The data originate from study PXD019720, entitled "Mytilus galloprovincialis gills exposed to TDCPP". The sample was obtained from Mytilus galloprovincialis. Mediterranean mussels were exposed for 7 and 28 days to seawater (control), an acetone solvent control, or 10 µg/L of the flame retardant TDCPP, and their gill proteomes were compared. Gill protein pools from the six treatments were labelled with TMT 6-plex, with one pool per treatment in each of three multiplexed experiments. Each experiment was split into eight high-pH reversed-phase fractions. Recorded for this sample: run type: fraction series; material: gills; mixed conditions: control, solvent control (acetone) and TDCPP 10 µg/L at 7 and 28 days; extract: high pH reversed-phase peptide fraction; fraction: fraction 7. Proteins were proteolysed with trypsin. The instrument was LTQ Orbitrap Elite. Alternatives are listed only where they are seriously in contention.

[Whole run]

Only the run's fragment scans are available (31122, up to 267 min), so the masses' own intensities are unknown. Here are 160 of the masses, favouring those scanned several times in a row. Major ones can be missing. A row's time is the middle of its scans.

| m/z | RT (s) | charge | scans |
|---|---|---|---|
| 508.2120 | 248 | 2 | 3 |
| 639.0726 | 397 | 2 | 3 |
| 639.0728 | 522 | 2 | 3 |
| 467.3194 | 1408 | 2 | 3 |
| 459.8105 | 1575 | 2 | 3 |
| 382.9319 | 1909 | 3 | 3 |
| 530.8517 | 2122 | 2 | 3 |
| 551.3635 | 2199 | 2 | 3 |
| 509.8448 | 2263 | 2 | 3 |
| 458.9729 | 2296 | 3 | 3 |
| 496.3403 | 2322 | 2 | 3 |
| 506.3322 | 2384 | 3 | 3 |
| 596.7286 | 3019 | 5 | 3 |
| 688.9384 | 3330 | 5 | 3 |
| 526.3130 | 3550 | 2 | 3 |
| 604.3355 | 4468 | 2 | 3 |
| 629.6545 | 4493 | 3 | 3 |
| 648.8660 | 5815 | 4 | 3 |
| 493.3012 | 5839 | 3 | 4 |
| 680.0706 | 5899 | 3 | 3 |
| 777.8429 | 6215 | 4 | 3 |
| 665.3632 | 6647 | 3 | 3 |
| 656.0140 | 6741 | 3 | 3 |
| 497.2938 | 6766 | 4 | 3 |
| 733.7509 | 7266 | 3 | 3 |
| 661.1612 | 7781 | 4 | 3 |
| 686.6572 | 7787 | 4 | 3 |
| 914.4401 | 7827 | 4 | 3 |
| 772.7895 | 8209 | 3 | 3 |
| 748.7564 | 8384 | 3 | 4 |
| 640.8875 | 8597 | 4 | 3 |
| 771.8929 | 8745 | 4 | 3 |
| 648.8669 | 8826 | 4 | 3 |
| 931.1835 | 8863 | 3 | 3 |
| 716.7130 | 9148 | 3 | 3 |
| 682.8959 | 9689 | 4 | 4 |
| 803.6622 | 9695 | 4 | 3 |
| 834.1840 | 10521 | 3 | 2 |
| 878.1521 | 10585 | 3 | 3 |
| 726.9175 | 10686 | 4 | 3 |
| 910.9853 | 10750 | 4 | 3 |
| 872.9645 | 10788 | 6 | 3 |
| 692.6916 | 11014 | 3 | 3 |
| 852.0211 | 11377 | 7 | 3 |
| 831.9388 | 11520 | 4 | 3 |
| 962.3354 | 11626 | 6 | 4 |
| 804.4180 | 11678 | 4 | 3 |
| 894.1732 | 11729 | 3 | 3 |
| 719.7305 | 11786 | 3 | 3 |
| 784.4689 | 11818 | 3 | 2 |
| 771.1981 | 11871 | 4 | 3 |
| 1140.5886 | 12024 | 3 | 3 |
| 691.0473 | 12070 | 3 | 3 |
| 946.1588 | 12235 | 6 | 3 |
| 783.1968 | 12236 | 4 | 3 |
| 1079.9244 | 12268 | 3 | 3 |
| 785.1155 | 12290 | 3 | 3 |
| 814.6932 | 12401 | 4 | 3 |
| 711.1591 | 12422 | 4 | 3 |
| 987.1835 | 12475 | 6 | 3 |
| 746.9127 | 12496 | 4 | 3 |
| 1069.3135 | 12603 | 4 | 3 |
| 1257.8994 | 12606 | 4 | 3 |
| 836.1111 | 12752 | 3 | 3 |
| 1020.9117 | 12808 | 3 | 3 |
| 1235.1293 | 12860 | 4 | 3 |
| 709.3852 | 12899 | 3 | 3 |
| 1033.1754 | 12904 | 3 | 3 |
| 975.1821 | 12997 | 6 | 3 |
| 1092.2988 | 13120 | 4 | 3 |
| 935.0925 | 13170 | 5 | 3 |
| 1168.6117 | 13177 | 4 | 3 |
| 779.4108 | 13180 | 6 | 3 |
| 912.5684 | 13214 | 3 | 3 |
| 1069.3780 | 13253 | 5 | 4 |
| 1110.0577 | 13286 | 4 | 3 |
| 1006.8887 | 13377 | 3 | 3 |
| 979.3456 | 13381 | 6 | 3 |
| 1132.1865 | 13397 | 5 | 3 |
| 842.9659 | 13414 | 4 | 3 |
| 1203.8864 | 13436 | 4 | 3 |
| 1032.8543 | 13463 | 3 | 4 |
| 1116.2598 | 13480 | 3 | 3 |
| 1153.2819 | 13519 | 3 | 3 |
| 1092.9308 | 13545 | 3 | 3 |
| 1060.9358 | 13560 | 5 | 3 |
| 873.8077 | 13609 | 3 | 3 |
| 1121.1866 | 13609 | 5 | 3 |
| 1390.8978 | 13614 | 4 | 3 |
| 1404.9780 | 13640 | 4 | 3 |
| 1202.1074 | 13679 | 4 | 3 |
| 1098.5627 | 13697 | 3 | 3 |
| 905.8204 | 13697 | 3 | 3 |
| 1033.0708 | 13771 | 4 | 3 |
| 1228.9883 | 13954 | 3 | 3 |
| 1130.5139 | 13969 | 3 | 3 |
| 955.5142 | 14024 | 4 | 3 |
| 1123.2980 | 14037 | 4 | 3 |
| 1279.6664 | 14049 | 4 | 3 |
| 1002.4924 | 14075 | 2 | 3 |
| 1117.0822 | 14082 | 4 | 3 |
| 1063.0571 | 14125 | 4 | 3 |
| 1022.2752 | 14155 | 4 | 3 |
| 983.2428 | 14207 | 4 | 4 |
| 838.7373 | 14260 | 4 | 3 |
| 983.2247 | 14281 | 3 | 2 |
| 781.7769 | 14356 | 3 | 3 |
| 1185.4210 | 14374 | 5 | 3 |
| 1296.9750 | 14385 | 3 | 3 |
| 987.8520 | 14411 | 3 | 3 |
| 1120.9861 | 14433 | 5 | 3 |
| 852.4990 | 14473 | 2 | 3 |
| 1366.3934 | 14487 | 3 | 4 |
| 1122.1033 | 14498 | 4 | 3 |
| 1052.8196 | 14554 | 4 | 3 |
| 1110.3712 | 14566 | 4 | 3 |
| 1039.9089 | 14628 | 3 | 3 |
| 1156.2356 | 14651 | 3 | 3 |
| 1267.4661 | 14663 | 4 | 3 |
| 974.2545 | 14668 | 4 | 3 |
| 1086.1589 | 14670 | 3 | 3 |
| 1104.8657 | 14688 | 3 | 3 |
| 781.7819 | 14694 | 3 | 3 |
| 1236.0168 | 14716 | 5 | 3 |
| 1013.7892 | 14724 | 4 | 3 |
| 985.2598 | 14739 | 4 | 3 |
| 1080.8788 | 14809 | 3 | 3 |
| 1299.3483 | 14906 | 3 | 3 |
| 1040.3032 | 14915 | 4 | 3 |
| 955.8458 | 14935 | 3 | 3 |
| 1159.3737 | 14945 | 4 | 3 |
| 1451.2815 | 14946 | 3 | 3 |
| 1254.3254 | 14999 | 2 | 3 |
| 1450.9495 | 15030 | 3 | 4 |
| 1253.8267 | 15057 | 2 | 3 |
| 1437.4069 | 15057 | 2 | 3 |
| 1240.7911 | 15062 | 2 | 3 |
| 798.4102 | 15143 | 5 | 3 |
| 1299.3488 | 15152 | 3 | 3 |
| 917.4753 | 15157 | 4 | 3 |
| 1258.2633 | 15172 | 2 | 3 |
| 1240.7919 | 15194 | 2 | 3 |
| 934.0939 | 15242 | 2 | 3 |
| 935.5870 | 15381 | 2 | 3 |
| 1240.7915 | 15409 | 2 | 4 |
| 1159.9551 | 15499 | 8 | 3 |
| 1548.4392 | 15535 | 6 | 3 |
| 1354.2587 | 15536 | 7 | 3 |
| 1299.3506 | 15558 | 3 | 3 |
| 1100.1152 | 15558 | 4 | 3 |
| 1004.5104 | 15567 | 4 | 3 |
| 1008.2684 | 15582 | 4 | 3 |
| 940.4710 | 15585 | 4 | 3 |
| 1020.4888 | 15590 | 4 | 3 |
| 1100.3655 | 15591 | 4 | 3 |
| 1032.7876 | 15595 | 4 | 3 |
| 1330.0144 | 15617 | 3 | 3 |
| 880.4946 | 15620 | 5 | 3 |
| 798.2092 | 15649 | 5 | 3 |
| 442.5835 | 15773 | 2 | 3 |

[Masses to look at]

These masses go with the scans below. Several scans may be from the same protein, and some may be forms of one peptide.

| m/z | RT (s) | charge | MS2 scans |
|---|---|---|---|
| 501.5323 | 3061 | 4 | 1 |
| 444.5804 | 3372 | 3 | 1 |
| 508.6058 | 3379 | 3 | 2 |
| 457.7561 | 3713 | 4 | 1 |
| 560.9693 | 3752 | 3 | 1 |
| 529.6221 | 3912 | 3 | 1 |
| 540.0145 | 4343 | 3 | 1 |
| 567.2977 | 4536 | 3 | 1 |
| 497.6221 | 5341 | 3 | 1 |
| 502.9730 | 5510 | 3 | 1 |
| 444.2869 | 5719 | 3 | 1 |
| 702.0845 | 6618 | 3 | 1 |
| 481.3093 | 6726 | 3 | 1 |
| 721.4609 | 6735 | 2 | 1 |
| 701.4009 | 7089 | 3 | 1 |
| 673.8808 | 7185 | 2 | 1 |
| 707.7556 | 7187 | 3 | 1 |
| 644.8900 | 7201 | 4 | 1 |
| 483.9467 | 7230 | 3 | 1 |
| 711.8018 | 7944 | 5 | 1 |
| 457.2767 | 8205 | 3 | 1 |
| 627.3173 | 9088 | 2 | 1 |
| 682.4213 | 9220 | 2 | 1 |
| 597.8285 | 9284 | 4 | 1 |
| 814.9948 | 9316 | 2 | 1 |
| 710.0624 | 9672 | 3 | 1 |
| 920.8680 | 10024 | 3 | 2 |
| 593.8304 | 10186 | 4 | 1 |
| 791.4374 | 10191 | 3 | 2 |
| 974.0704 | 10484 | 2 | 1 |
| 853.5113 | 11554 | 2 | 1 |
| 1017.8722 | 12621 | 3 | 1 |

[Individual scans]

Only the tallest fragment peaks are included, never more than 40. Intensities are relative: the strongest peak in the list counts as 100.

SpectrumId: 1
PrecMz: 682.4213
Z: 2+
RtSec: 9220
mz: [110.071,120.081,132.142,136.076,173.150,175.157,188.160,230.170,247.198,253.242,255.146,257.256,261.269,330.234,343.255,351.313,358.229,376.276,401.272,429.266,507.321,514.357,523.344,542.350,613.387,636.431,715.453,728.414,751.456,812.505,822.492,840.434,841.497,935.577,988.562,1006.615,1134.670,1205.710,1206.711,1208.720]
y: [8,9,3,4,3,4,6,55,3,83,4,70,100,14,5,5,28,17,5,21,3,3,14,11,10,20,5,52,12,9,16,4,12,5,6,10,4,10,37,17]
Labelled peaks: 120.081 is imm F | 230.170 is tag ion | 330.234 is a1 | 358.229 is b1 | 376.276 is y1 | 401.272 is a2 | 429.266 is b2 | 514.357 is a3 | 523.344 is y2 | 542.350 is b3 | 613.387 is b4 | 636.431 is y3 | 728.414 is b5 | 751.456 is y4 | 822.492 is y5 | 841.497 is b6 | 935.577 is y6 | 988.562 is b7 | 1006.615 is y7
Candidates:
- (+229.16)-QALADLFK(+229.16) [near certain, 99%]
Source protein: UDP-glucose 4-epimerase (MGAL_10B002216, A0A8B6EYS4)

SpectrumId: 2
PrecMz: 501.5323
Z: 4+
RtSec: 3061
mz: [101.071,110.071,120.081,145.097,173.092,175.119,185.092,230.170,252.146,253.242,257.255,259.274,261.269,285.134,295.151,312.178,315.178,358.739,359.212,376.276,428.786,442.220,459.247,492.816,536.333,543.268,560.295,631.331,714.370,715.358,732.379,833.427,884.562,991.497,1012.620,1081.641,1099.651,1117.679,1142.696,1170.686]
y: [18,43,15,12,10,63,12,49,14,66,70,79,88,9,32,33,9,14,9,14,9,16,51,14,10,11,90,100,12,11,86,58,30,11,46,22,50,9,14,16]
Labelled peaks: 101.071 is imm Q | 110.071 is imm H | 120.081 is imm F | 145.097 is AT-CO internal | 173.092 is AT internal | 175.119 is y1 | 230.170 is tag ion | 285.134 is FH internal | 295.151 is y2-NH3 | 312.178 is y2 | 358.739 is b2++ | 359.212 is b1 | 442.220 is y3-NH3 | 459.247 is y3 | 543.268 is y4-NH3 | 560.295 is y4 | 631.331 is y5 | 714.370 is y6-H2O | 715.358 is y6-NH3 | 732.379 is y6 | 833.427 is y7 | 884.562 is b4 | 991.497 is y9 | 1012.620 is b5 | 1081.641 is b6-H2O | 1099.651 is b6 | 1142.696 is a7 | 1170.686 is b7
Candidates:
- (+229.16)-EK(+229.16)PAQSATTATFHR [near certain, 99%]
Source protein: Uncharacterized protein (MGAL_10B092279A, A0A8B6EYB0)

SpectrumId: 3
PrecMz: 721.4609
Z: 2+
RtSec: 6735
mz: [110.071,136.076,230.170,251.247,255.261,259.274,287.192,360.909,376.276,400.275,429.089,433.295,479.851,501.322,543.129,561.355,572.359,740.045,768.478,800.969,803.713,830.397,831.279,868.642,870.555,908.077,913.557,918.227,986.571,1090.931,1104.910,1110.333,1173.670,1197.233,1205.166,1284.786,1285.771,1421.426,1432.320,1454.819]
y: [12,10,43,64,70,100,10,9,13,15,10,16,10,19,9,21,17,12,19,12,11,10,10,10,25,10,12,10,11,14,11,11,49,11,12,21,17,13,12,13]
Labelled peaks: 230.170 is tag ion | 287.192 is b1 | 376.276 is y1 | 400.275 is b2 | 433.295 is y2 | 501.322 is b3 | 561.355 is y3 | 572.359 is b4 | 768.478 is b6 | 870.555 is y6
Candidates:
- (+229.16)-GLTAPVIQGK(+229.16) [near certain, 99%]
Source protein: glutaryl-CoA dehydrogenase (ETF) (MGAL_10B089343, A0A8B6GA42)

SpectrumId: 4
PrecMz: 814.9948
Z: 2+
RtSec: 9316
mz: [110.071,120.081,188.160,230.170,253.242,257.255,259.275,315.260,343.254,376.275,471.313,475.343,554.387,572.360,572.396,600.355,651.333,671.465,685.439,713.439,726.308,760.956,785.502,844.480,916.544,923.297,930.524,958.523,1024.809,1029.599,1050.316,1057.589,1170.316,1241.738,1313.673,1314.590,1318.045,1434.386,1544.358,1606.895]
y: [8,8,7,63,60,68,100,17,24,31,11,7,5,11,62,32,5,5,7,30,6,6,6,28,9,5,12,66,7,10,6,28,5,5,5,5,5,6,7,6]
Labelled peaks: 230.170 is tag ion | 315.260 is a1 | 343.254 is b1 | 376.275 is y1 | 471.313 is b2 | 475.343 is y2 | 554.387 is y3-H2O | 572.360 is a3 | 572.396 is y3 | 600.355 is b3 | 671.465 is y4 | 685.439 is a4 | 713.439 is b4 | 785.502 is y5 | 844.480 is b5 | 916.544 is y6 | 930.524 is a6 | 958.523 is b6 | 1029.599 is a7 | 1057.589 is b7
Candidates:
- (+229.16)-IQELMNVPVK(+229.16) [near certain, 99%]
Source protein: Adenylosuccinate synthase (MGAL_10B065893, A0A8B6BXI6)

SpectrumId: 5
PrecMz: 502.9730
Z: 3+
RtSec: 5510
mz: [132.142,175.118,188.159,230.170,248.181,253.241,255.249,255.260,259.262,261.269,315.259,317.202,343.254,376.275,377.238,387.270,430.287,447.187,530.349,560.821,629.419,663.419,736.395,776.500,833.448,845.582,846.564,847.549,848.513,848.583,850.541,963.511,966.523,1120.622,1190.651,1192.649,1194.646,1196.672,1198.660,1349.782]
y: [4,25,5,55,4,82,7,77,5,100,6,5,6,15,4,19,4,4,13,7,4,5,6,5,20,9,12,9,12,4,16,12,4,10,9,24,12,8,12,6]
Labelled peaks: 175.118 is y1 | 230.170 is tag ion | 317.202 is b1 | 387.270 is y3 | 560.821 is b6++ | 736.395 is y6 | 833.448 is y7
Candidates:
- (+229.16)-SK(+229.16)PFSDVIR [very likely, 90%]
Source protein: alanine transaminase (MGAL_10B083291, A0A8B6CBI6)

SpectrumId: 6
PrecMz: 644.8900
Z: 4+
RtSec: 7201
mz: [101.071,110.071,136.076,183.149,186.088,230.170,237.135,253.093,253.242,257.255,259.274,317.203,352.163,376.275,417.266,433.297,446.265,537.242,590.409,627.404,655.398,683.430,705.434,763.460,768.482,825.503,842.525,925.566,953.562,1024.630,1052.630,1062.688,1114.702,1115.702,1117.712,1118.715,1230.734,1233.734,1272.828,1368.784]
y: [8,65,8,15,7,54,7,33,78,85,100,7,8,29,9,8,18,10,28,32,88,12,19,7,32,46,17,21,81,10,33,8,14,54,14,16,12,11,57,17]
Labelled peaks: 101.071 is imm Q | 110.071 is imm H | 186.088 is GQ internal | 230.170 is tag ion | 237.135 is VH internal | 253.093 is HD internal | 317.203 is b1 | 352.163 is VHD internal | 376.275 is y1 | 417.266 is a2 | 590.409 is y3 | 627.404 is a4 | 655.398 is b4 | 683.430 is DPIK(+229.16) internal | 705.434 is y4 | 768.482 is b5 | 825.503 is b6 | 925.566 is a7 | 953.562 is b7 | 1024.630 is a8 | 1052.630 is b8 | 1062.688 is y5 | 1272.828 is y7
Candidates:
- (+229.16)-SQPILGQVHDPIK(+229.16)DTLK(+229.16) [near certain, 99%]
Source protein: EF-hand domain-containing protein (MGAL_10B085288, A0A8B6FRA0)

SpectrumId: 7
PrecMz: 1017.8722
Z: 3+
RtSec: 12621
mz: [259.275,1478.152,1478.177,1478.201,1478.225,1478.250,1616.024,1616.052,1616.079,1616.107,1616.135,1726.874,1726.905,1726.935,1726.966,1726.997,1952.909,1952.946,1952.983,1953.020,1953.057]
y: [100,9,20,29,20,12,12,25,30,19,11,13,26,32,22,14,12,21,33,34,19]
Labelled peaks: nothing assigned
Candidates: none found

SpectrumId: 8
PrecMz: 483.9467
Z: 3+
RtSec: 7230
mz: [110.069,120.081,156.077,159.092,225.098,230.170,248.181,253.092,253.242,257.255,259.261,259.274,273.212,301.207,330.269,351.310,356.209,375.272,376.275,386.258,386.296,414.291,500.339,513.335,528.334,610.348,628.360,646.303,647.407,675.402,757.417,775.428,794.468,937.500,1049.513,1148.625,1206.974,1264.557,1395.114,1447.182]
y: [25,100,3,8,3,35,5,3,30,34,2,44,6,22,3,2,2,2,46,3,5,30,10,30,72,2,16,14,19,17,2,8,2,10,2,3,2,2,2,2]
Labelled peaks: nothing assigned
Candidates: unidentified

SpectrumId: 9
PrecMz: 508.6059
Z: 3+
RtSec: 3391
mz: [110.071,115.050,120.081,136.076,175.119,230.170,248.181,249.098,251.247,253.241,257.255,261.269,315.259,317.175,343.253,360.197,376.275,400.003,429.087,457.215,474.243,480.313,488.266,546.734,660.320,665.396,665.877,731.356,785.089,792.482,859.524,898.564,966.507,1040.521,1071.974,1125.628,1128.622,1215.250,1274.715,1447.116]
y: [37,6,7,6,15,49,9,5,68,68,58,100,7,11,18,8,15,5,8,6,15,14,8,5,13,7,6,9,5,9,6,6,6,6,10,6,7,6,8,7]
Labelled peaks: 110.071 is imm H | 175.119 is y1 | 230.170 is tag ion | 315.259 is a1 | 343.253 is b1 | 360.197 is y4 | 457.215 is y5-NH3 | 474.243 is y5 | 480.313 is b2 | 660.320 is y6 | 665.396 is b4 | 731.356 is y7
Candidates:
- (+229.16)-IHANQAWNAGGR [near certain, 99%]
Source protein: Uncharacterized protein (MGAL_10B042749, A0A8B6CGA0)

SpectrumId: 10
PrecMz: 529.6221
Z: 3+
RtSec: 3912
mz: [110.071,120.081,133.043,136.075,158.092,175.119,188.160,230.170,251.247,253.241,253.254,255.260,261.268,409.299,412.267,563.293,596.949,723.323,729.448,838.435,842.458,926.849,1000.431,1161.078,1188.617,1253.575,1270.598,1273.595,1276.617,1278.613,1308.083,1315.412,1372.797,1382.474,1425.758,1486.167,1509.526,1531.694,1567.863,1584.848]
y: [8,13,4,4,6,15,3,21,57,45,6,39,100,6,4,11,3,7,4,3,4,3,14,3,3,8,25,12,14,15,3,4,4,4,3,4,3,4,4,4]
Labelled peaks: 120.081 is imm F | 133.043 is imm C(cam) | 136.075 is imm Y | 158.092 is y1-NH3 | 175.119 is y1 | 230.170 is tag ion | 563.293 is y5 | 723.323 is y6 | 1000.431 is y9
Candidates:
- (+229.16)-K(+229.16)GGYC(+57.02)PSGFR [very likely, 90%]
Source protein: Apextrin-like protein (apelP, G0YL87)

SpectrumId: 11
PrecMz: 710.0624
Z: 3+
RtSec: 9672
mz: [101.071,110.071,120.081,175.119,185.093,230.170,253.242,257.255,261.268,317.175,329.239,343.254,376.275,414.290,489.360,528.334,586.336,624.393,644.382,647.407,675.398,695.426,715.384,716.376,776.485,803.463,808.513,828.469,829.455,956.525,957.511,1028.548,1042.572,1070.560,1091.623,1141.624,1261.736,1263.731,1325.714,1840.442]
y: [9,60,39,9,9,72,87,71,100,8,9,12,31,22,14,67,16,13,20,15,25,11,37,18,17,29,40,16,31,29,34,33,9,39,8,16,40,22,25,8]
Labelled peaks: 101.071 is imm Q | 120.081 is imm F | 175.119 is y1 | 230.170 is tag ion | 343.254 is b1 | 414.290 is b2 | 528.334 is b3 | 647.407 is a4 | 675.398 is b4 | 803.463 is b5 | 829.455 is y7 | 957.511 is y8 | 1028.548 is y9 | 1141.624 is y10 | 1325.714 is y12
Candidates:
- (+229.16)-IANFQPSIAQLNQAVER [near certain, 99%]
Source protein: Nesprin-1 (MGAL_10B000976, A0A8B6FYZ1)

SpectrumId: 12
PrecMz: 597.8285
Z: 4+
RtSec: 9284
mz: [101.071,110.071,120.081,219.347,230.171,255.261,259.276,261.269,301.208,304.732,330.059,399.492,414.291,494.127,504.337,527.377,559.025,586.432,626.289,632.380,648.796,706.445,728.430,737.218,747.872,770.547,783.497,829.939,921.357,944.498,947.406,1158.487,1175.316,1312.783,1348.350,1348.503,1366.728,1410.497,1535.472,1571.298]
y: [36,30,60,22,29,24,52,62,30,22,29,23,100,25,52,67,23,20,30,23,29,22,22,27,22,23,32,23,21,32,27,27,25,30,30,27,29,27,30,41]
Labelled peaks: 101.071 is imm Q | 110.071 is imm H | 120.081 is imm F | 230.171 is tag ion | 301.208 is b1 | 414.291 is b2 | 504.337 is y2 | 527.377 is b3 | 728.430 is y4 | 783.497 is b5 | 944.498 is y6
Candidates:
- (+229.16)-ALIQQFIDASQTDSHQK(+229.16) [very likely, 90%]
Source protein: a variant or close relative of carbonyl reductase (NADPH) (MGAL_10B091038, A0A8B6FN73)

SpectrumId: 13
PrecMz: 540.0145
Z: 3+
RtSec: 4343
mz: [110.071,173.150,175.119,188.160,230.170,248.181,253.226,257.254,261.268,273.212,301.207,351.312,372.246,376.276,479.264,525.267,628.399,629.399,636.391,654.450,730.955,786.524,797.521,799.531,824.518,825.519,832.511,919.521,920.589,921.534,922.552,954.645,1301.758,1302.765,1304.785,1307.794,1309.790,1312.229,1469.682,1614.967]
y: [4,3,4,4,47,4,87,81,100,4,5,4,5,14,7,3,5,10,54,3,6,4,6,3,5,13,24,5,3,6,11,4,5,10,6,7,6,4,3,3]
Labelled peaks: 230.170 is tag ion | 273.212 is a1 | 301.207 is b1 | 372.246 is b2 | 376.276 is y1 | 636.391 is y3 | 786.524 is b4 | 832.511 is y5
Candidates:
- (+229.16)-AAGK(+229.16)PVPYK(+229.16) [near certain, 99%]
Source protein: UDP-glucose 4-epimerase (MGAL_10B002216, A0A8B6EYS4)

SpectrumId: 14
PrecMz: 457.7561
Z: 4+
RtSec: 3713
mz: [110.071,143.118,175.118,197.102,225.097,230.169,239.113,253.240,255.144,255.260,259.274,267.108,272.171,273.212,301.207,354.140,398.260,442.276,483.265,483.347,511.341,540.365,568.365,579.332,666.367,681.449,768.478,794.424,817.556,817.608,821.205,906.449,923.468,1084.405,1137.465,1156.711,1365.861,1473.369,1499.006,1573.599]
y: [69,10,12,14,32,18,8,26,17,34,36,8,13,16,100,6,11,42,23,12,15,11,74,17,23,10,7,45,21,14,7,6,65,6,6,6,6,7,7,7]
Labelled peaks: 110.071 is imm H | 175.118 is y1 | 197.102 is SH-CO internal | 225.097 is SH internal | 230.169 is tag ion | 239.113 is HE-CO internal | 255.144 is y2-NH3 | 267.108 is HE internal | 272.171 is y2 | 273.212 is a1 | 301.207 is b1 | 354.140 is SHE internal | 398.260 is b2 | 442.276 is y4 | 483.347 is a3 | 511.341 is b3 | 568.365 is b4 | 579.332 is y5 | 666.367 is y6 | 681.449 is b5 | 768.478 is b6 | 794.424 is y7 | 923.468 is y8
Candidates:
- (+229.16)-APLGISHEQSHGLPR [near certain, 99%]
Source protein: EF-hand domain-containing protein (MGAL_10B085288, A0A8B6FRA0)

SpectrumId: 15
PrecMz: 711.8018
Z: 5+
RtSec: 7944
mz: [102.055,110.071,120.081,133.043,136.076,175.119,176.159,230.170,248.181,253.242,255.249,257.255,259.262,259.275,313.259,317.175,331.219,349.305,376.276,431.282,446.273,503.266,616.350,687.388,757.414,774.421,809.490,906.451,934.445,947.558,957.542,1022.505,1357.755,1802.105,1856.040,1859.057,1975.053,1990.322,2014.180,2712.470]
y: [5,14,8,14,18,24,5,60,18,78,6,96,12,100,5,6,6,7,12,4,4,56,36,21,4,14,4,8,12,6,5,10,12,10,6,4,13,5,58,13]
Labelled peaks: 102.055 is imm E | 133.043 is imm C(cam) | 136.076 is imm Y | 175.119 is y1 | 230.170 is tag ion | 331.219 is b1 | 503.266 is b3 | 616.350 is b4 | 687.388 is b5 | 774.421 is b6 | 809.490 is y10++ | 906.451 is a7 | 934.445 is b7 | 947.558 is y6 | 1802.105 is y12 | 2014.180 is y14
Candidates:
- (+229.16)-TGDIASC(+57.02)YSK(+229.16)PDLAAK(+229.16)ELGWK(+229.16)ATR [very likely, 90%]
Source protein: UDP-glucose 4-epimerase (MGAL_10B002216, A0A8B6EYS4)

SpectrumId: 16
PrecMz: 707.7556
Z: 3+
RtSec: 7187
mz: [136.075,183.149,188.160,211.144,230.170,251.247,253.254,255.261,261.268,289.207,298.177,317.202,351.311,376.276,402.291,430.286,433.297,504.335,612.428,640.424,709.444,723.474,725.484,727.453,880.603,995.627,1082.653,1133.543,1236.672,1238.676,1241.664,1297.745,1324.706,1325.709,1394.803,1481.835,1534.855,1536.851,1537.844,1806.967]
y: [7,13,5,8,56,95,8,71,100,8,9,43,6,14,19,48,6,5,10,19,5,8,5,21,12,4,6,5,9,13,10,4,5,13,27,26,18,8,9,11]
Labelled peaks: 230.170 is tag ion | 289.207 is a1 | 298.177 is PIS internal | 317.202 is b1 | 376.276 is y1 | 402.291 is a2 | 430.286 is b2 | 612.428 is a4 | 640.424 is b4 | 709.444 is b5-H2O | 727.453 is b5 | 880.603 is y3 | 995.627 is y4 | 1082.653 is y5 | 1241.664 is b10 | 1297.745 is y7 | 1394.803 is y8 | 1481.835 is y9
Candidates:
- (+229.16)-SLPISPNTSDFK(+229.16)K(+229.16) [near certain, 99%]
Source protein: Uncharacterized protein (MGAL_10B092279A, A0A8B6EYB0)

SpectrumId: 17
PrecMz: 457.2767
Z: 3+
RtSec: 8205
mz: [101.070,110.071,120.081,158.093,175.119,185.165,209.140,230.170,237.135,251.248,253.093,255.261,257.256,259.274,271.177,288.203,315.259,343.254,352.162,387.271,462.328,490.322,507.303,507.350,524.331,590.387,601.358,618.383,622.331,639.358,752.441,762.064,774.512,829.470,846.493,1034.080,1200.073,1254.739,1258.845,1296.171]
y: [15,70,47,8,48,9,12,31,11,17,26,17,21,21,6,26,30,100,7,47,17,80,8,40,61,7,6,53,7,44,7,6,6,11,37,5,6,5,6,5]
Labelled peaks: 101.070 is imm Q | 110.071 is imm H | 120.081 is imm F | 158.093 is y1-NH3 | 175.119 is y1 | 209.140 is HV-CO internal | 230.170 is tag ion | 237.135 is HV internal | 253.093 is DH internal | 271.177 is y2-NH3 | 288.203 is y2 | 315.259 is a1 | 343.254 is b1 | 352.162 is DHV internal | 387.271 is y3 | 462.328 is a2 | 490.322 is b2 | 507.303 is y4-NH3 | 524.331 is y4 | 590.387 is a3 | 601.358 is b3-NH3 | 618.383 is b3 | 622.331 is y5-NH3 | 639.358 is y5 | 752.441 is y6 | 829.470 is b5-NH3 | 846.493 is b5
Candidates:
- (+229.16)-LFQLDHVLR [near certain, 99%]
Source protein: Macro domain-containing protein (MGAL_10B046883, A0A8B6GR91)

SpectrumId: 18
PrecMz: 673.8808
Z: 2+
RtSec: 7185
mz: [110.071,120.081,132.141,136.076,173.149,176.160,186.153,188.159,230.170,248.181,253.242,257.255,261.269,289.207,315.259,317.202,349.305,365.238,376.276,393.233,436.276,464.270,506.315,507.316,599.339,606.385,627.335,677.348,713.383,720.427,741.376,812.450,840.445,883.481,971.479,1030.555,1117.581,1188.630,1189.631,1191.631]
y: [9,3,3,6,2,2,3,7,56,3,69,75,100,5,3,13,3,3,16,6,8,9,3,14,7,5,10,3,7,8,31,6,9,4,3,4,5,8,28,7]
Labelled peaks: 120.081 is imm F | 136.076 is imm Y | 230.170 is tag ion | 289.207 is a1 | 317.202 is b1 | 376.276 is y1 | 436.276 is a2 | 464.270 is b2 | 507.316 is y2 | 599.339 is a3 | 606.385 is y3 | 627.335 is b3 | 713.383 is a4 | 720.427 is y4 | 741.376 is b4 | 812.450 is a5 | 840.445 is b5 | 971.479 is b6 | 1030.555 is y6
Candidates:
- (+229.16)-SFYNVMK(+229.16) [near certain, 99%]
Source protein: Amphiphysin (MGAL_10B030409, A0A8B6E4C0)

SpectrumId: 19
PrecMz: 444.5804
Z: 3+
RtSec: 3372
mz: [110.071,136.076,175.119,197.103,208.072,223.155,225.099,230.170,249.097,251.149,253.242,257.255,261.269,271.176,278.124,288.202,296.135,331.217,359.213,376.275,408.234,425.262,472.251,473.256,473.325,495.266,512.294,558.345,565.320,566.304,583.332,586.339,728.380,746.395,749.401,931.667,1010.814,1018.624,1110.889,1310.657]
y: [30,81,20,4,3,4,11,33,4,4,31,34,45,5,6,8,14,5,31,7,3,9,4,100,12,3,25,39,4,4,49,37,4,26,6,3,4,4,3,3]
Labelled peaks: 110.071 is imm H | 136.076 is imm Y | 175.119 is y1 | 197.103 is SH-CO internal | 223.155 is HI-CO internal | 225.099 is SH internal | 230.170 is tag ion | 251.149 is HI internal | 271.176 is y2-NH3 | 278.124 is ASH-H2O internal | 288.202 is y2 | 296.135 is ASH internal | 331.217 is a1 | 359.213 is b1 | 408.234 is y3-NH3 | 425.262 is y3 | 473.256 is b2 | 495.266 is y4-NH3 | 512.294 is y4 | 558.345 is a3 | 565.320 is y5-H2O | 566.304 is y5-NH3 | 583.332 is y5 | 586.339 is b3 | 728.380 is y6-H2O | 746.395 is y6 | 749.401 is b4
Candidates:
- (+229.16)-ENIYASHIR [near certain, 99%]
Source protein: EF-hand domain-containing protein (MGAL_10B085288, A0A8B6FRA0)

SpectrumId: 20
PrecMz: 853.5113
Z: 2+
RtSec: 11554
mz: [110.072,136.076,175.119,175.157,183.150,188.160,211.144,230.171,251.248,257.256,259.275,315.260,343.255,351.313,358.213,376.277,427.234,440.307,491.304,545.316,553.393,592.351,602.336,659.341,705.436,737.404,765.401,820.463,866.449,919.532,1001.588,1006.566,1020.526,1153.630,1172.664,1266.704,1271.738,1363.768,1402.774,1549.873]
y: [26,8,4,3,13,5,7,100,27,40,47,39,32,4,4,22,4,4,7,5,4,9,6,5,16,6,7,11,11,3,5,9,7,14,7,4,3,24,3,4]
Labelled peaks: 230.171 is tag ion | 315.260 is a1 | 343.255 is b1 | 358.213 is PIF internal | 376.277 is y1 | 440.307 is b2 | 491.304 is y2 | 553.393 is b3 | 592.351 is y3 | 659.341 is PIFSVD internal | 705.436 is y4 | 820.463 is y5 | 919.532 is y6 | 1001.588 is b7 | 1006.566 is y7 | 1153.630 is y8 | 1363.768 is y10
Candidates:
- (+229.16)-IPIFSVDLTDK(+229.16) [near certain, 99%]
Source protein: UDP-glucose 4-epimerase (MGAL_10B002216, A0A8B6EYS4)
Another precursor seems to contribute: (+229.16)-VTDGYTPGHMVTAIQQILTER/3 at m/z 853.79, with 175.119 is y1 | 545.316 is b3 | 602.336 is b4 | 765.401 is b5 | 866.449 is b6 | 1020.526 is b8 | 1172.664 is y10 | 1271.738 is y11 | 1402.774 is y12

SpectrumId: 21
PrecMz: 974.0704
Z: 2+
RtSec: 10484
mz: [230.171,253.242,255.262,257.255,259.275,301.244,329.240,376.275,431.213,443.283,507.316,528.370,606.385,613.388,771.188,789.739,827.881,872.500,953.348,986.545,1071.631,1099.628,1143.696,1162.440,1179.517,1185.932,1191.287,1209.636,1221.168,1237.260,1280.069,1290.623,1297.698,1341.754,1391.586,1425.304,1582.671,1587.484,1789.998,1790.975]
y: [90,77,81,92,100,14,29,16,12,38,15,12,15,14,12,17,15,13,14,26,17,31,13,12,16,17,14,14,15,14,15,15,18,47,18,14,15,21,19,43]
Labelled peaks: 230.171 is tag ion | 301.244 is a1 | 329.240 is b1 | 376.275 is y1 | 443.283 is b2 | 507.316 is y2 | 528.370 is a3 | 606.385 is y3 | 613.388 is b4 | 872.500 is b7 | 986.545 is b8 | 1071.631 is a9 | 1099.628 is b9 | 1341.754 is b11
Candidates:
- (+229.16)-VNIGGTTNLLEVMK(+229.16) [near certain, 99%]
Source protein: UDP-glucose 4-epimerase (MGAL_10B002216, A0A8B6EYS4)

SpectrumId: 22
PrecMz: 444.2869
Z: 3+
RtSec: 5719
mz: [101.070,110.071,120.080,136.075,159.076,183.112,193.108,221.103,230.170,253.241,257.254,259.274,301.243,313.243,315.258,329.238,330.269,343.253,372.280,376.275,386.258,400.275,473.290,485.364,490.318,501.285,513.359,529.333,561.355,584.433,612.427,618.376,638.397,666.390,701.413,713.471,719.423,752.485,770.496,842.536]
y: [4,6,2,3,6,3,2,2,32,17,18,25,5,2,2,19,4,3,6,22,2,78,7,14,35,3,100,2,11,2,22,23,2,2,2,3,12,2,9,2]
Labelled peaks: 159.076 is TG internal | 230.170 is tag ion | 301.243 is a1 | 329.238 is b1 | 372.280 is a2 | 376.275 is y1 | 400.275 is b2 | 473.290 is y2-NH3 | 485.364 is a3 | 490.318 is y2 | 513.359 is b3 | 561.355 is y3 | 584.433 is a4 | 612.427 is b4 | 618.376 is y4 | 701.413 is y5-H2O | 713.471 is b5 | 719.423 is y5 | 752.485 is b6-H2O | 770.496 is b6
Candidates:
- (+229.16)-VAIVTGANK(+229.16) [near certain, 99%]
Source protein: carbonyl reductase (NADPH) (MGAL_10B091038, A0A8B6FN73)

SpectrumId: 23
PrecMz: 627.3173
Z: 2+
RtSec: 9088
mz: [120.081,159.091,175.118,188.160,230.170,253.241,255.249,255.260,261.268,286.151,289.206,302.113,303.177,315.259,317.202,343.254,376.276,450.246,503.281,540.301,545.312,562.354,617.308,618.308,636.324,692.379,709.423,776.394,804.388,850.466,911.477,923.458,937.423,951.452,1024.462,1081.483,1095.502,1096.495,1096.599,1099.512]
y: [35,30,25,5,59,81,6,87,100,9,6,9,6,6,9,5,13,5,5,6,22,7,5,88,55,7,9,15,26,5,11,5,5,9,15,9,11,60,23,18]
Labelled peaks: 120.081 is imm F | 159.091 is imm W | 175.118 is y1 | 230.170 is tag ion | 286.151 is y2-NH3 | 289.206 is a1 | 303.177 is y2 | 317.202 is b1 | 450.246 is y3 | 503.281 is b2 | 618.308 is b3 | 636.324 is y4 | 776.394 is a4 | 804.388 is b4 | 923.458 is a5 | 937.423 is y6 | 951.452 is b5
Candidates:
- (+229.16)-SWDWFQR [near certain, 99%]
Source protein: Uncharacterized protein (MGAL_10B092279A, A0A8B6EYB0)

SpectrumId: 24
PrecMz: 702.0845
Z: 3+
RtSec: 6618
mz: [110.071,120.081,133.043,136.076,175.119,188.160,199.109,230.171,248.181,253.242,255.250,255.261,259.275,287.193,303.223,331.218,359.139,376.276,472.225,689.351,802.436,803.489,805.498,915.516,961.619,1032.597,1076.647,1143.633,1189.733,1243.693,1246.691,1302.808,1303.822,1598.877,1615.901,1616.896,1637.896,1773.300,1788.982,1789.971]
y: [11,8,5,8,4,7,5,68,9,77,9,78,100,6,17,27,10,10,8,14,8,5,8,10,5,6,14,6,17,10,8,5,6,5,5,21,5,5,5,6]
Labelled peaks: 133.043 is imm C(cam) | 230.171 is tag ion | 303.223 is a1 | 331.218 is b1 | 359.139 is PTC(+57.02) internal | 376.276 is y1 | 472.225 is PTC(+57.02)L internal | 689.351 is b4 | 802.436 is b5 | 915.516 is b6 | 961.619 is y4 | 1076.647 is y5 | 1143.633 is b8 | 1189.733 is y6 | 1302.808 is y7 | 1303.822 is y7 M+1
Candidates:
- (+229.16)-TPTC(+57.02)LLLDNNK(+229.16)K(+229.16) [near certain, 99%]
Source protein: Uncharacterized protein (MGAL_10B042749, A0A8B6CGA0)

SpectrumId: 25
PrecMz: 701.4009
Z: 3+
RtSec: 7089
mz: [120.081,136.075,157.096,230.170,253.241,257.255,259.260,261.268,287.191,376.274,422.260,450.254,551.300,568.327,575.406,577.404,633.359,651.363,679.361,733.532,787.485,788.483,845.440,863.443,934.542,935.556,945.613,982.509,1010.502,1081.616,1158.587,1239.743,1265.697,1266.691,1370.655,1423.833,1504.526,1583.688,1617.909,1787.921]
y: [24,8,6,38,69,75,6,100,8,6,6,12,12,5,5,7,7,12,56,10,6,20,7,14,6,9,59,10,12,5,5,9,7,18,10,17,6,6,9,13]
Labelled peaks: 120.081 is imm F | 136.075 is imm Y | 230.170 is tag ion | 287.191 is b1 | 376.274 is y1 | 422.260 is a2 | 450.254 is b2 | 551.300 is b3 | 651.363 is a4 | 679.361 is b4 | 733.532 is y2 | 845.440 is b6-H2O | 863.443 is b6 | 945.613 is y4 | 1010.502 is b7 | 1239.743 is y6 | 1423.833 is y8
Candidates:
- (+229.16)-GYTQPSFFPDK(+229.16)K(+229.16) [near certain, 99%]
Source protein: EF-hand domain-containing protein (MGAL_10B085288, A0A8B6FRA0)

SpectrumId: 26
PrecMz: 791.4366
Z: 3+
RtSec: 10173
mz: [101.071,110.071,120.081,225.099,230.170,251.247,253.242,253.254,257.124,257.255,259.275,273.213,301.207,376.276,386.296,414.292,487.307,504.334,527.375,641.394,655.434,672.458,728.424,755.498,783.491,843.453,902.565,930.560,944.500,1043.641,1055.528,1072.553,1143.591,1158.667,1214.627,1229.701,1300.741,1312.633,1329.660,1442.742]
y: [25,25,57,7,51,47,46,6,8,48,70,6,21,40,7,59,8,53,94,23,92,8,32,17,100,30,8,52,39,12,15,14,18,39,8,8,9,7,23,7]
Labelled peaks: 101.071 is imm Q | 110.071 is imm H | 120.081 is imm F | 225.099 is SH internal | 230.170 is tag ion | 257.124 is QQ internal | 273.213 is a1 | 301.207 is b1 | 376.276 is y1 | 386.296 is a2 | 414.292 is b2 | 487.307 is y2-NH3 | 504.334 is y2 | 527.375 is b3 | 641.394 is y3 | 655.434 is b4 | 728.424 is y4 | 755.498 is a5 | 783.491 is b5 | 843.453 is y5 | 902.565 is a6 | 930.560 is b6 | 944.500 is y6 | 1043.641 is b7 | 1055.528 is y7-NH3 | 1072.553 is y7 | 1143.591 is y8 | 1158.667 is b8 | 1214.627 is y9 | 1229.701 is b9 | 1300.741 is b10 | 1312.633 is y10-NH3 | 1329.660 is y10 | 1442.742 is y11
Candidates:
- (+229.16)-ALIQQFIDAAQTDSHQK(+229.16) [near certain, 99%]
Source protein: carbonyl reductase (NADPH) (MGAL_10B091038, A0A8B6FN73)

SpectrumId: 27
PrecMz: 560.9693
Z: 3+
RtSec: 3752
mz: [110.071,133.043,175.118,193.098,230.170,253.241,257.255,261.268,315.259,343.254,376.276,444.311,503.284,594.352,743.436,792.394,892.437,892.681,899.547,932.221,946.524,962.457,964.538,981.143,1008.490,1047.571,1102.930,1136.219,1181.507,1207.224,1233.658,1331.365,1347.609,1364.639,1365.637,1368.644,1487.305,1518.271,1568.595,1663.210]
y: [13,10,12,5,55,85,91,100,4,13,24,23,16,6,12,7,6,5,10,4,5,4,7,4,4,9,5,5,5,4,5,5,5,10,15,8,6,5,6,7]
Labelled peaks: 133.043 is imm C(cam) | 175.118 is y1 | 230.170 is tag ion | 315.259 is a1 | 343.254 is b1 | 503.284 is b2 | 743.436 is y5-NH3 | 792.394 is b5 | 946.524 is y7 | 1047.571 is y8
Candidates:
- (+229.16)-LC(+57.02)MTGEGGNK(+229.16)R [very likely, 90%]
Source protein: alanine transaminase (MGAL_10B083291, A0A8B6CBI6)

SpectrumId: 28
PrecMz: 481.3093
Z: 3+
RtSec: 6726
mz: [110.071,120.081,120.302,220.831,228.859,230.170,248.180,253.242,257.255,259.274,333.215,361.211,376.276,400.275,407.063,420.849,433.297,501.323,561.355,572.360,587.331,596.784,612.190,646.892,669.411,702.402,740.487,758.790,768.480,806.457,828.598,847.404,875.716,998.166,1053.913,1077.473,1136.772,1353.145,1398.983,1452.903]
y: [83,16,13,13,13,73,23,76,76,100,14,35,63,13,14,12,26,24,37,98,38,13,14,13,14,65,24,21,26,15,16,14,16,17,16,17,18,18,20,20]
The same neutral mass as scan 3, at another charge and at about the same time. Recurring here: scan 3's b2, b3, b4, b6, y1, y2 and y3.
Labelled peaks: 230.170 is tag ion | 376.276 is y1 | 400.275 is b2 | 433.297 is y2 | 501.323 is b3 | 561.355 is y3 | 572.360 is b4 | 669.411 is b5 | 740.487 is a6 | 768.480 is b6
Candidates:
- (+229.16)-GLTAPVIQGK(+229.16) [near certain, 99%]
Source protein: glutaryl-CoA dehydrogenase (ETF) (MGAL_10B089343, A0A8B6GA42)

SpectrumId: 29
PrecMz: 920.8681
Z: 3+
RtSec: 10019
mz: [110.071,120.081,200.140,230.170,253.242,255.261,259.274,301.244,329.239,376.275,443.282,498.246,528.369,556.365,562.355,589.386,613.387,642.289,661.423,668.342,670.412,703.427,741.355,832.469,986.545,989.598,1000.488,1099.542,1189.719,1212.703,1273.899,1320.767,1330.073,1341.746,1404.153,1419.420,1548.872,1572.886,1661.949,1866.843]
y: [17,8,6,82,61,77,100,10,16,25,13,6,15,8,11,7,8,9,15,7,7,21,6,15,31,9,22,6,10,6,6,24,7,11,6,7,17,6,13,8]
Against scan 21, the neutral mass is about 813.46 Da heavier. The peaks in common include scan 21's b1, b2, b4, b8, b11 and y1. Moved by the same mass: scan 21's y2 to 1320.767 (y7 here).
Labelled peaks: 230.170 is tag ion | 301.244 is a1 | 329.239 is b1 | 376.275 is y1 | 443.282 is b2 | 528.369 is a3 | 556.365 is b3 | 589.386 is y3 | 613.387 is b4 | 670.412 is b5 | 703.427 is y4 | 832.469 is y5 | 986.545 is b8 | 1189.719 is y6 | 1212.703 is b10 | 1320.767 is y7 | 1341.746 is b11 | 1548.872 is y9 | 1661.949 is y10
Candidates:
- (+229.16)-VNIGGTTNLLEVMK(+229.16)ENNVK(+229.16) [near certain, 99%]
Source protein: UDP-glucose 4-epimerase (MGAL_10B002216, A0A8B6EYS4)

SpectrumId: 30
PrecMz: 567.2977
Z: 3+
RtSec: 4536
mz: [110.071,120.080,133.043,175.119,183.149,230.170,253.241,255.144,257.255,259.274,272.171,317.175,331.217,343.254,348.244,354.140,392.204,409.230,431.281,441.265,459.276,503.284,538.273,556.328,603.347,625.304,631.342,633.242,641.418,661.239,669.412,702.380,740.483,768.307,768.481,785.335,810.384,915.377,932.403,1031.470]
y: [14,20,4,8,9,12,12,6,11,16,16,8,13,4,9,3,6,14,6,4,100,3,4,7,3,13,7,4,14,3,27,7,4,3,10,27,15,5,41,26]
Labelled peaks: 110.071 is imm H | 120.080 is imm F | 133.043 is imm C(cam) | 175.119 is y1 | 230.170 is tag ion | 255.144 is y2-NH3 | 272.171 is y2 | 331.217 is b1 | 354.140 is SEH internal | 392.204 is y3-NH3 | 409.230 is y3 | 431.281 is a2 | 441.265 is b2-H2O | 459.276 is b2 | 538.273 is y4 | 556.328 is b3 | 625.304 is y5 | 641.418 is a4 | 669.412 is b4 | 740.483 is a5 | 768.307 is y6-NH3 | 768.481 is b5 | 785.335 is y6 | 915.377 is y7-NH3 | 932.403 is y7 | 1031.470 is y8
Candidates:
- (+229.16)-TQPIVFC(+57.02)SEHPR [near certain, 99%]
Source protein: Uncharacterized protein (MGAL_10B092279A, A0A8B6EYB0)

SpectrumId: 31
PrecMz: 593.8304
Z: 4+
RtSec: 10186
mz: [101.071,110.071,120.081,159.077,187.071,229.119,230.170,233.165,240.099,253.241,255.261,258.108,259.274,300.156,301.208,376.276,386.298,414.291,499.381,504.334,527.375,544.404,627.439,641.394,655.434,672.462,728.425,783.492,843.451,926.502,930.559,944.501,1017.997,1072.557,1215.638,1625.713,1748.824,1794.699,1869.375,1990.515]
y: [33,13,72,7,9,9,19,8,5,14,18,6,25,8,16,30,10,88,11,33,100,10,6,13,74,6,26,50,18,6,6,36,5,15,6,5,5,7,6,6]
Same neutral mass as scan 26, at another charge and at about the same time. The peaks in common include scan 26's b6, y1, y2, y3, y4, y5, y6 and y7.
Labelled peaks: 101.071 is imm Q | 110.071 is imm H | 120.081 is imm F | 159.077 is DA-CO internal | 187.071 is DA internal | 229.119 is ID internal | 230.170 is tag ion | 258.108 is DAA internal | 300.156 is IDA internal | 301.208 is b1 | 376.276 is y1 | 386.298 is a2 | 414.291 is b2 | 499.381 is a3 | 504.334 is y2 | 527.375 is b3 | 627.439 is a4 | 641.394 is y3 | 655.434 is b4 | 728.425 is y4 | 783.492 is b5 | 843.451 is y5 | 930.559 is b6 | 944.501 is y6 | 1072.557 is y7
Candidates:
- (+229.16)-ALIQQFIDAAQTDSHQK(+229.16) [near certain, 99%]
Source protein: carbonyl reductase (NADPH) (MGAL_10B091038, A0A8B6FN73)

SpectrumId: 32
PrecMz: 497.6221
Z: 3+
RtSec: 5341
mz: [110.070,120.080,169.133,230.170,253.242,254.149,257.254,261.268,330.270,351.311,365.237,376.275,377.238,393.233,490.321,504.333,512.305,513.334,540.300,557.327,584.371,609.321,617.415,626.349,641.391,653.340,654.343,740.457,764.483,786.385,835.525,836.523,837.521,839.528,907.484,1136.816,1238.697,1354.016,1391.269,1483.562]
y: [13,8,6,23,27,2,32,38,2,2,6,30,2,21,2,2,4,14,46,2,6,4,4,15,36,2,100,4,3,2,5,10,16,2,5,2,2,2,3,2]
Labelled peaks: 110.070 is imm H | 120.080 is imm F | 230.170 is tag ion | 254.149 is PVG internal | 365.237 is a1 | 376.275 is y1 | 393.233 is b1 | 512.305 is a2 | 513.334 is y2 | 540.300 is b2 | 584.371 is y3 | 626.349 is a3 | 641.391 is y4 | 654.343 is b3 | 740.457 is y5 | 907.484 is b6
Candidates:
- (+229.16)-YFNPVGAHK(+229.16) [near certain, 99%]
Source protein: UDP-glucose 4-epimerase (MGAL_10B002216, A0A8B6EYS4)

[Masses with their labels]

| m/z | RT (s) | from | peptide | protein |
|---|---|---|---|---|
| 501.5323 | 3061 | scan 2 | (+229.16)-EK(+229.16)PAQSATTATFHR | Uncharacterized protein (A0A8B6EYB0) |
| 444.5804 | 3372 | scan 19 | (+229.16)-ENIYASHIR | EF-hand domain-containing protein (A0A8B6FRA0) |
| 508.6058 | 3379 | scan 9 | (+229.16)-IHANQAWNAGGR | Uncharacterized protein (A0A8B6CGA0) |
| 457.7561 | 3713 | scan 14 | (+229.16)-APLGISHEQSHGLPR | EF-hand domain-containing protein (A0A8B6FRA0) |
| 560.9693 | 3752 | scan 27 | (+229.16)-LC(+57.02)MTGEGGNK(+229.16)R | alanine transaminase (A0A8B6CBI6) |
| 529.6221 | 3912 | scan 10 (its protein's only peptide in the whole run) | (+229.16)-K(+229.16)GGYC(+57.02)PSGFR | apelP (rests on one peptide) |
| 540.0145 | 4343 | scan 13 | (+229.16)-AAGK(+229.16)PVPYK(+229.16) | UDP-glucose 4-epimerase (A0A8B6EYS4) |
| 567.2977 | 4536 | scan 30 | (+229.16)-TQPIVFC(+57.02)SEHPR | Uncharacterized protein (A0A8B6EYB0) |
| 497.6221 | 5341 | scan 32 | (+229.16)-YFNPVGAHK(+229.16) | UDP-glucose 4-epimerase (A0A8B6EYS4) |
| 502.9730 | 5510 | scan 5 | (+229.16)-SK(+229.16)PFSDVIR | alanine transaminase (A0A8B6CBI6) |
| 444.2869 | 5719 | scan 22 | (+229.16)-VAIVTGANK(+229.16) | carbonyl reductase (NADPH) (A0A8B6FN73) |
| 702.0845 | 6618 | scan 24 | (+229.16)-TPTC(+57.02)LLLDNNK(+229.16)K(+229.16) | Uncharacterized protein (A0A8B6CGA0) |
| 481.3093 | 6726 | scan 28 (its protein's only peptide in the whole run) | (+229.16)-GLTAPVIQGK(+229.16) | glutaryl-CoA dehydrogenase (ETF) (A0A8B6GA42) (rests on one peptide) |
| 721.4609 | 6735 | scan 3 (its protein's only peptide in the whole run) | (+229.16)-GLTAPVIQGK(+229.16) | glutaryl-CoA dehydrogenase (ETF) (A0A8B6GA42) (rests on one peptide) |
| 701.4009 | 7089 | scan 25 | (+229.16)-GYTQPSFFPDK(+229.16)K(+229.16) | EF-hand domain-containing protein (A0A8B6FRA0) |
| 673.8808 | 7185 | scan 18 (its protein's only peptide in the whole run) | (+229.16)-SFYNVMK(+229.16) | Amphiphysin (A0A8B6E4C0) (rests on one peptide) |
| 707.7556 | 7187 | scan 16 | (+229.16)-SLPISPNTSDFK(+229.16)K(+229.16) | Uncharacterized protein (A0A8B6EYB0) |
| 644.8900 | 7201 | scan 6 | (+229.16)-SQPILGQVHDPIK(+229.16)DTLK(+229.16) | EF-hand domain-containing protein (A0A8B6FRA0) |
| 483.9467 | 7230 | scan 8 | unassigned | - |
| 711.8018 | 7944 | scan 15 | (+229.16)-TGDIASC(+57.02)YSK(+229.16)PDLAAK(+229.16)ELGWK(+229.16)ATR | UDP-glucose 4-epimerase (A0A8B6EYS4) |
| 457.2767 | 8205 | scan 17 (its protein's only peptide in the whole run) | (+229.16)-LFQLDHVLR | Macro domain-containing protein (A0A8B6GR91) (rests on one peptide) |
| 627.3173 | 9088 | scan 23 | (+229.16)-SWDWFQR | Uncharacterized protein (A0A8B6EYB0) |
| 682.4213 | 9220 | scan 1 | (+229.16)-QALADLFK(+229.16) | UDP-glucose 4-epimerase (A0A8B6EYS4) |
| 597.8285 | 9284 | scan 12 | (+229.16)-ALIQQFIDASQTDSHQK(+229.16) | a variant or close relative of carbonyl reductase (NADPH) (A0A8B6FN73) |
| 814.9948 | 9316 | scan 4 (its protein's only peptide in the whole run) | (+229.16)-IQELMNVPVK(+229.16) | Adenylosuccinate synthase (A0A8B6BXI6) (rests on one peptide) |
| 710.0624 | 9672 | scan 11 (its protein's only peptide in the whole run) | (+229.16)-IANFQPSIAQLNQAVER | Nesprin-1 (A0A8B6FYZ1) (rests on one peptide) |
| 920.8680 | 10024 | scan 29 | (+229.16)-VNIGGTTNLLEVMK(+229.16)ENNVK(+229.16) | UDP-glucose 4-epimerase (A0A8B6EYS4) |
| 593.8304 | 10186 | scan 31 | (+229.16)-ALIQQFIDAAQTDSHQK(+229.16) | carbonyl reductase (NADPH) (A0A8B6FN73) |
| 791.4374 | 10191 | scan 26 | (+229.16)-ALIQQFIDAAQTDSHQK(+229.16) | carbonyl reductase (NADPH) (A0A8B6FN73) |
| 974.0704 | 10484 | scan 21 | (+229.16)-VNIGGTTNLLEVMK(+229.16) | UDP-glucose 4-epimerase (A0A8B6EYS4) |
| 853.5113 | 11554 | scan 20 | (+229.16)-IPIFSVDLTDK(+229.16) | UDP-glucose 4-epimerase (A0A8B6EYS4) |
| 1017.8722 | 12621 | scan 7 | unassigned | - |

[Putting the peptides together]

- Scans 1, 13, 15, 20, 21, 29 and 32: 7 peptides of UDP-glucose 4-epimerase (MGAL_10B002216, A0A8B6EYS4). These scans cover residues 83-101, 130-148, 208-216, 310-318 and 324-347 of its 374 residues.
- Scans 2, 16, 23 and 30: 4 peptides of Uncharacterized protein (MGAL_10B092279A, A0A8B6EYB0). These scans cover residues 102-108, 115-126 and 195-221 of its 253 residues.
- Scans 5 and 27: 2 peptides of alanine transaminase (MGAL_10B083291, A0A8B6CBI6). These scans cover residues 70-78 and 183-193 of its 509 residues.
- Scans 6, 14, 19 and 25: 4 peptides of EF-hand domain-containing protein (MGAL_10B085288, A0A8B6FRA0). These scans cover residues 123-146, 205-216 and 260-276 of its 589 residues.
- Scans 9 and 24: 2 peptides of Uncharacterized protein (MGAL_10B042749, A0A8B6CGA0). These scans cover residues 36-47 and 54-65 of its 577 residues.
- Scans 12, 22, 26 and 31: 3 peptides of carbonyl reductase (NADPH) (MGAL_10B091038, A0A8B6FN73) or of its close relatives.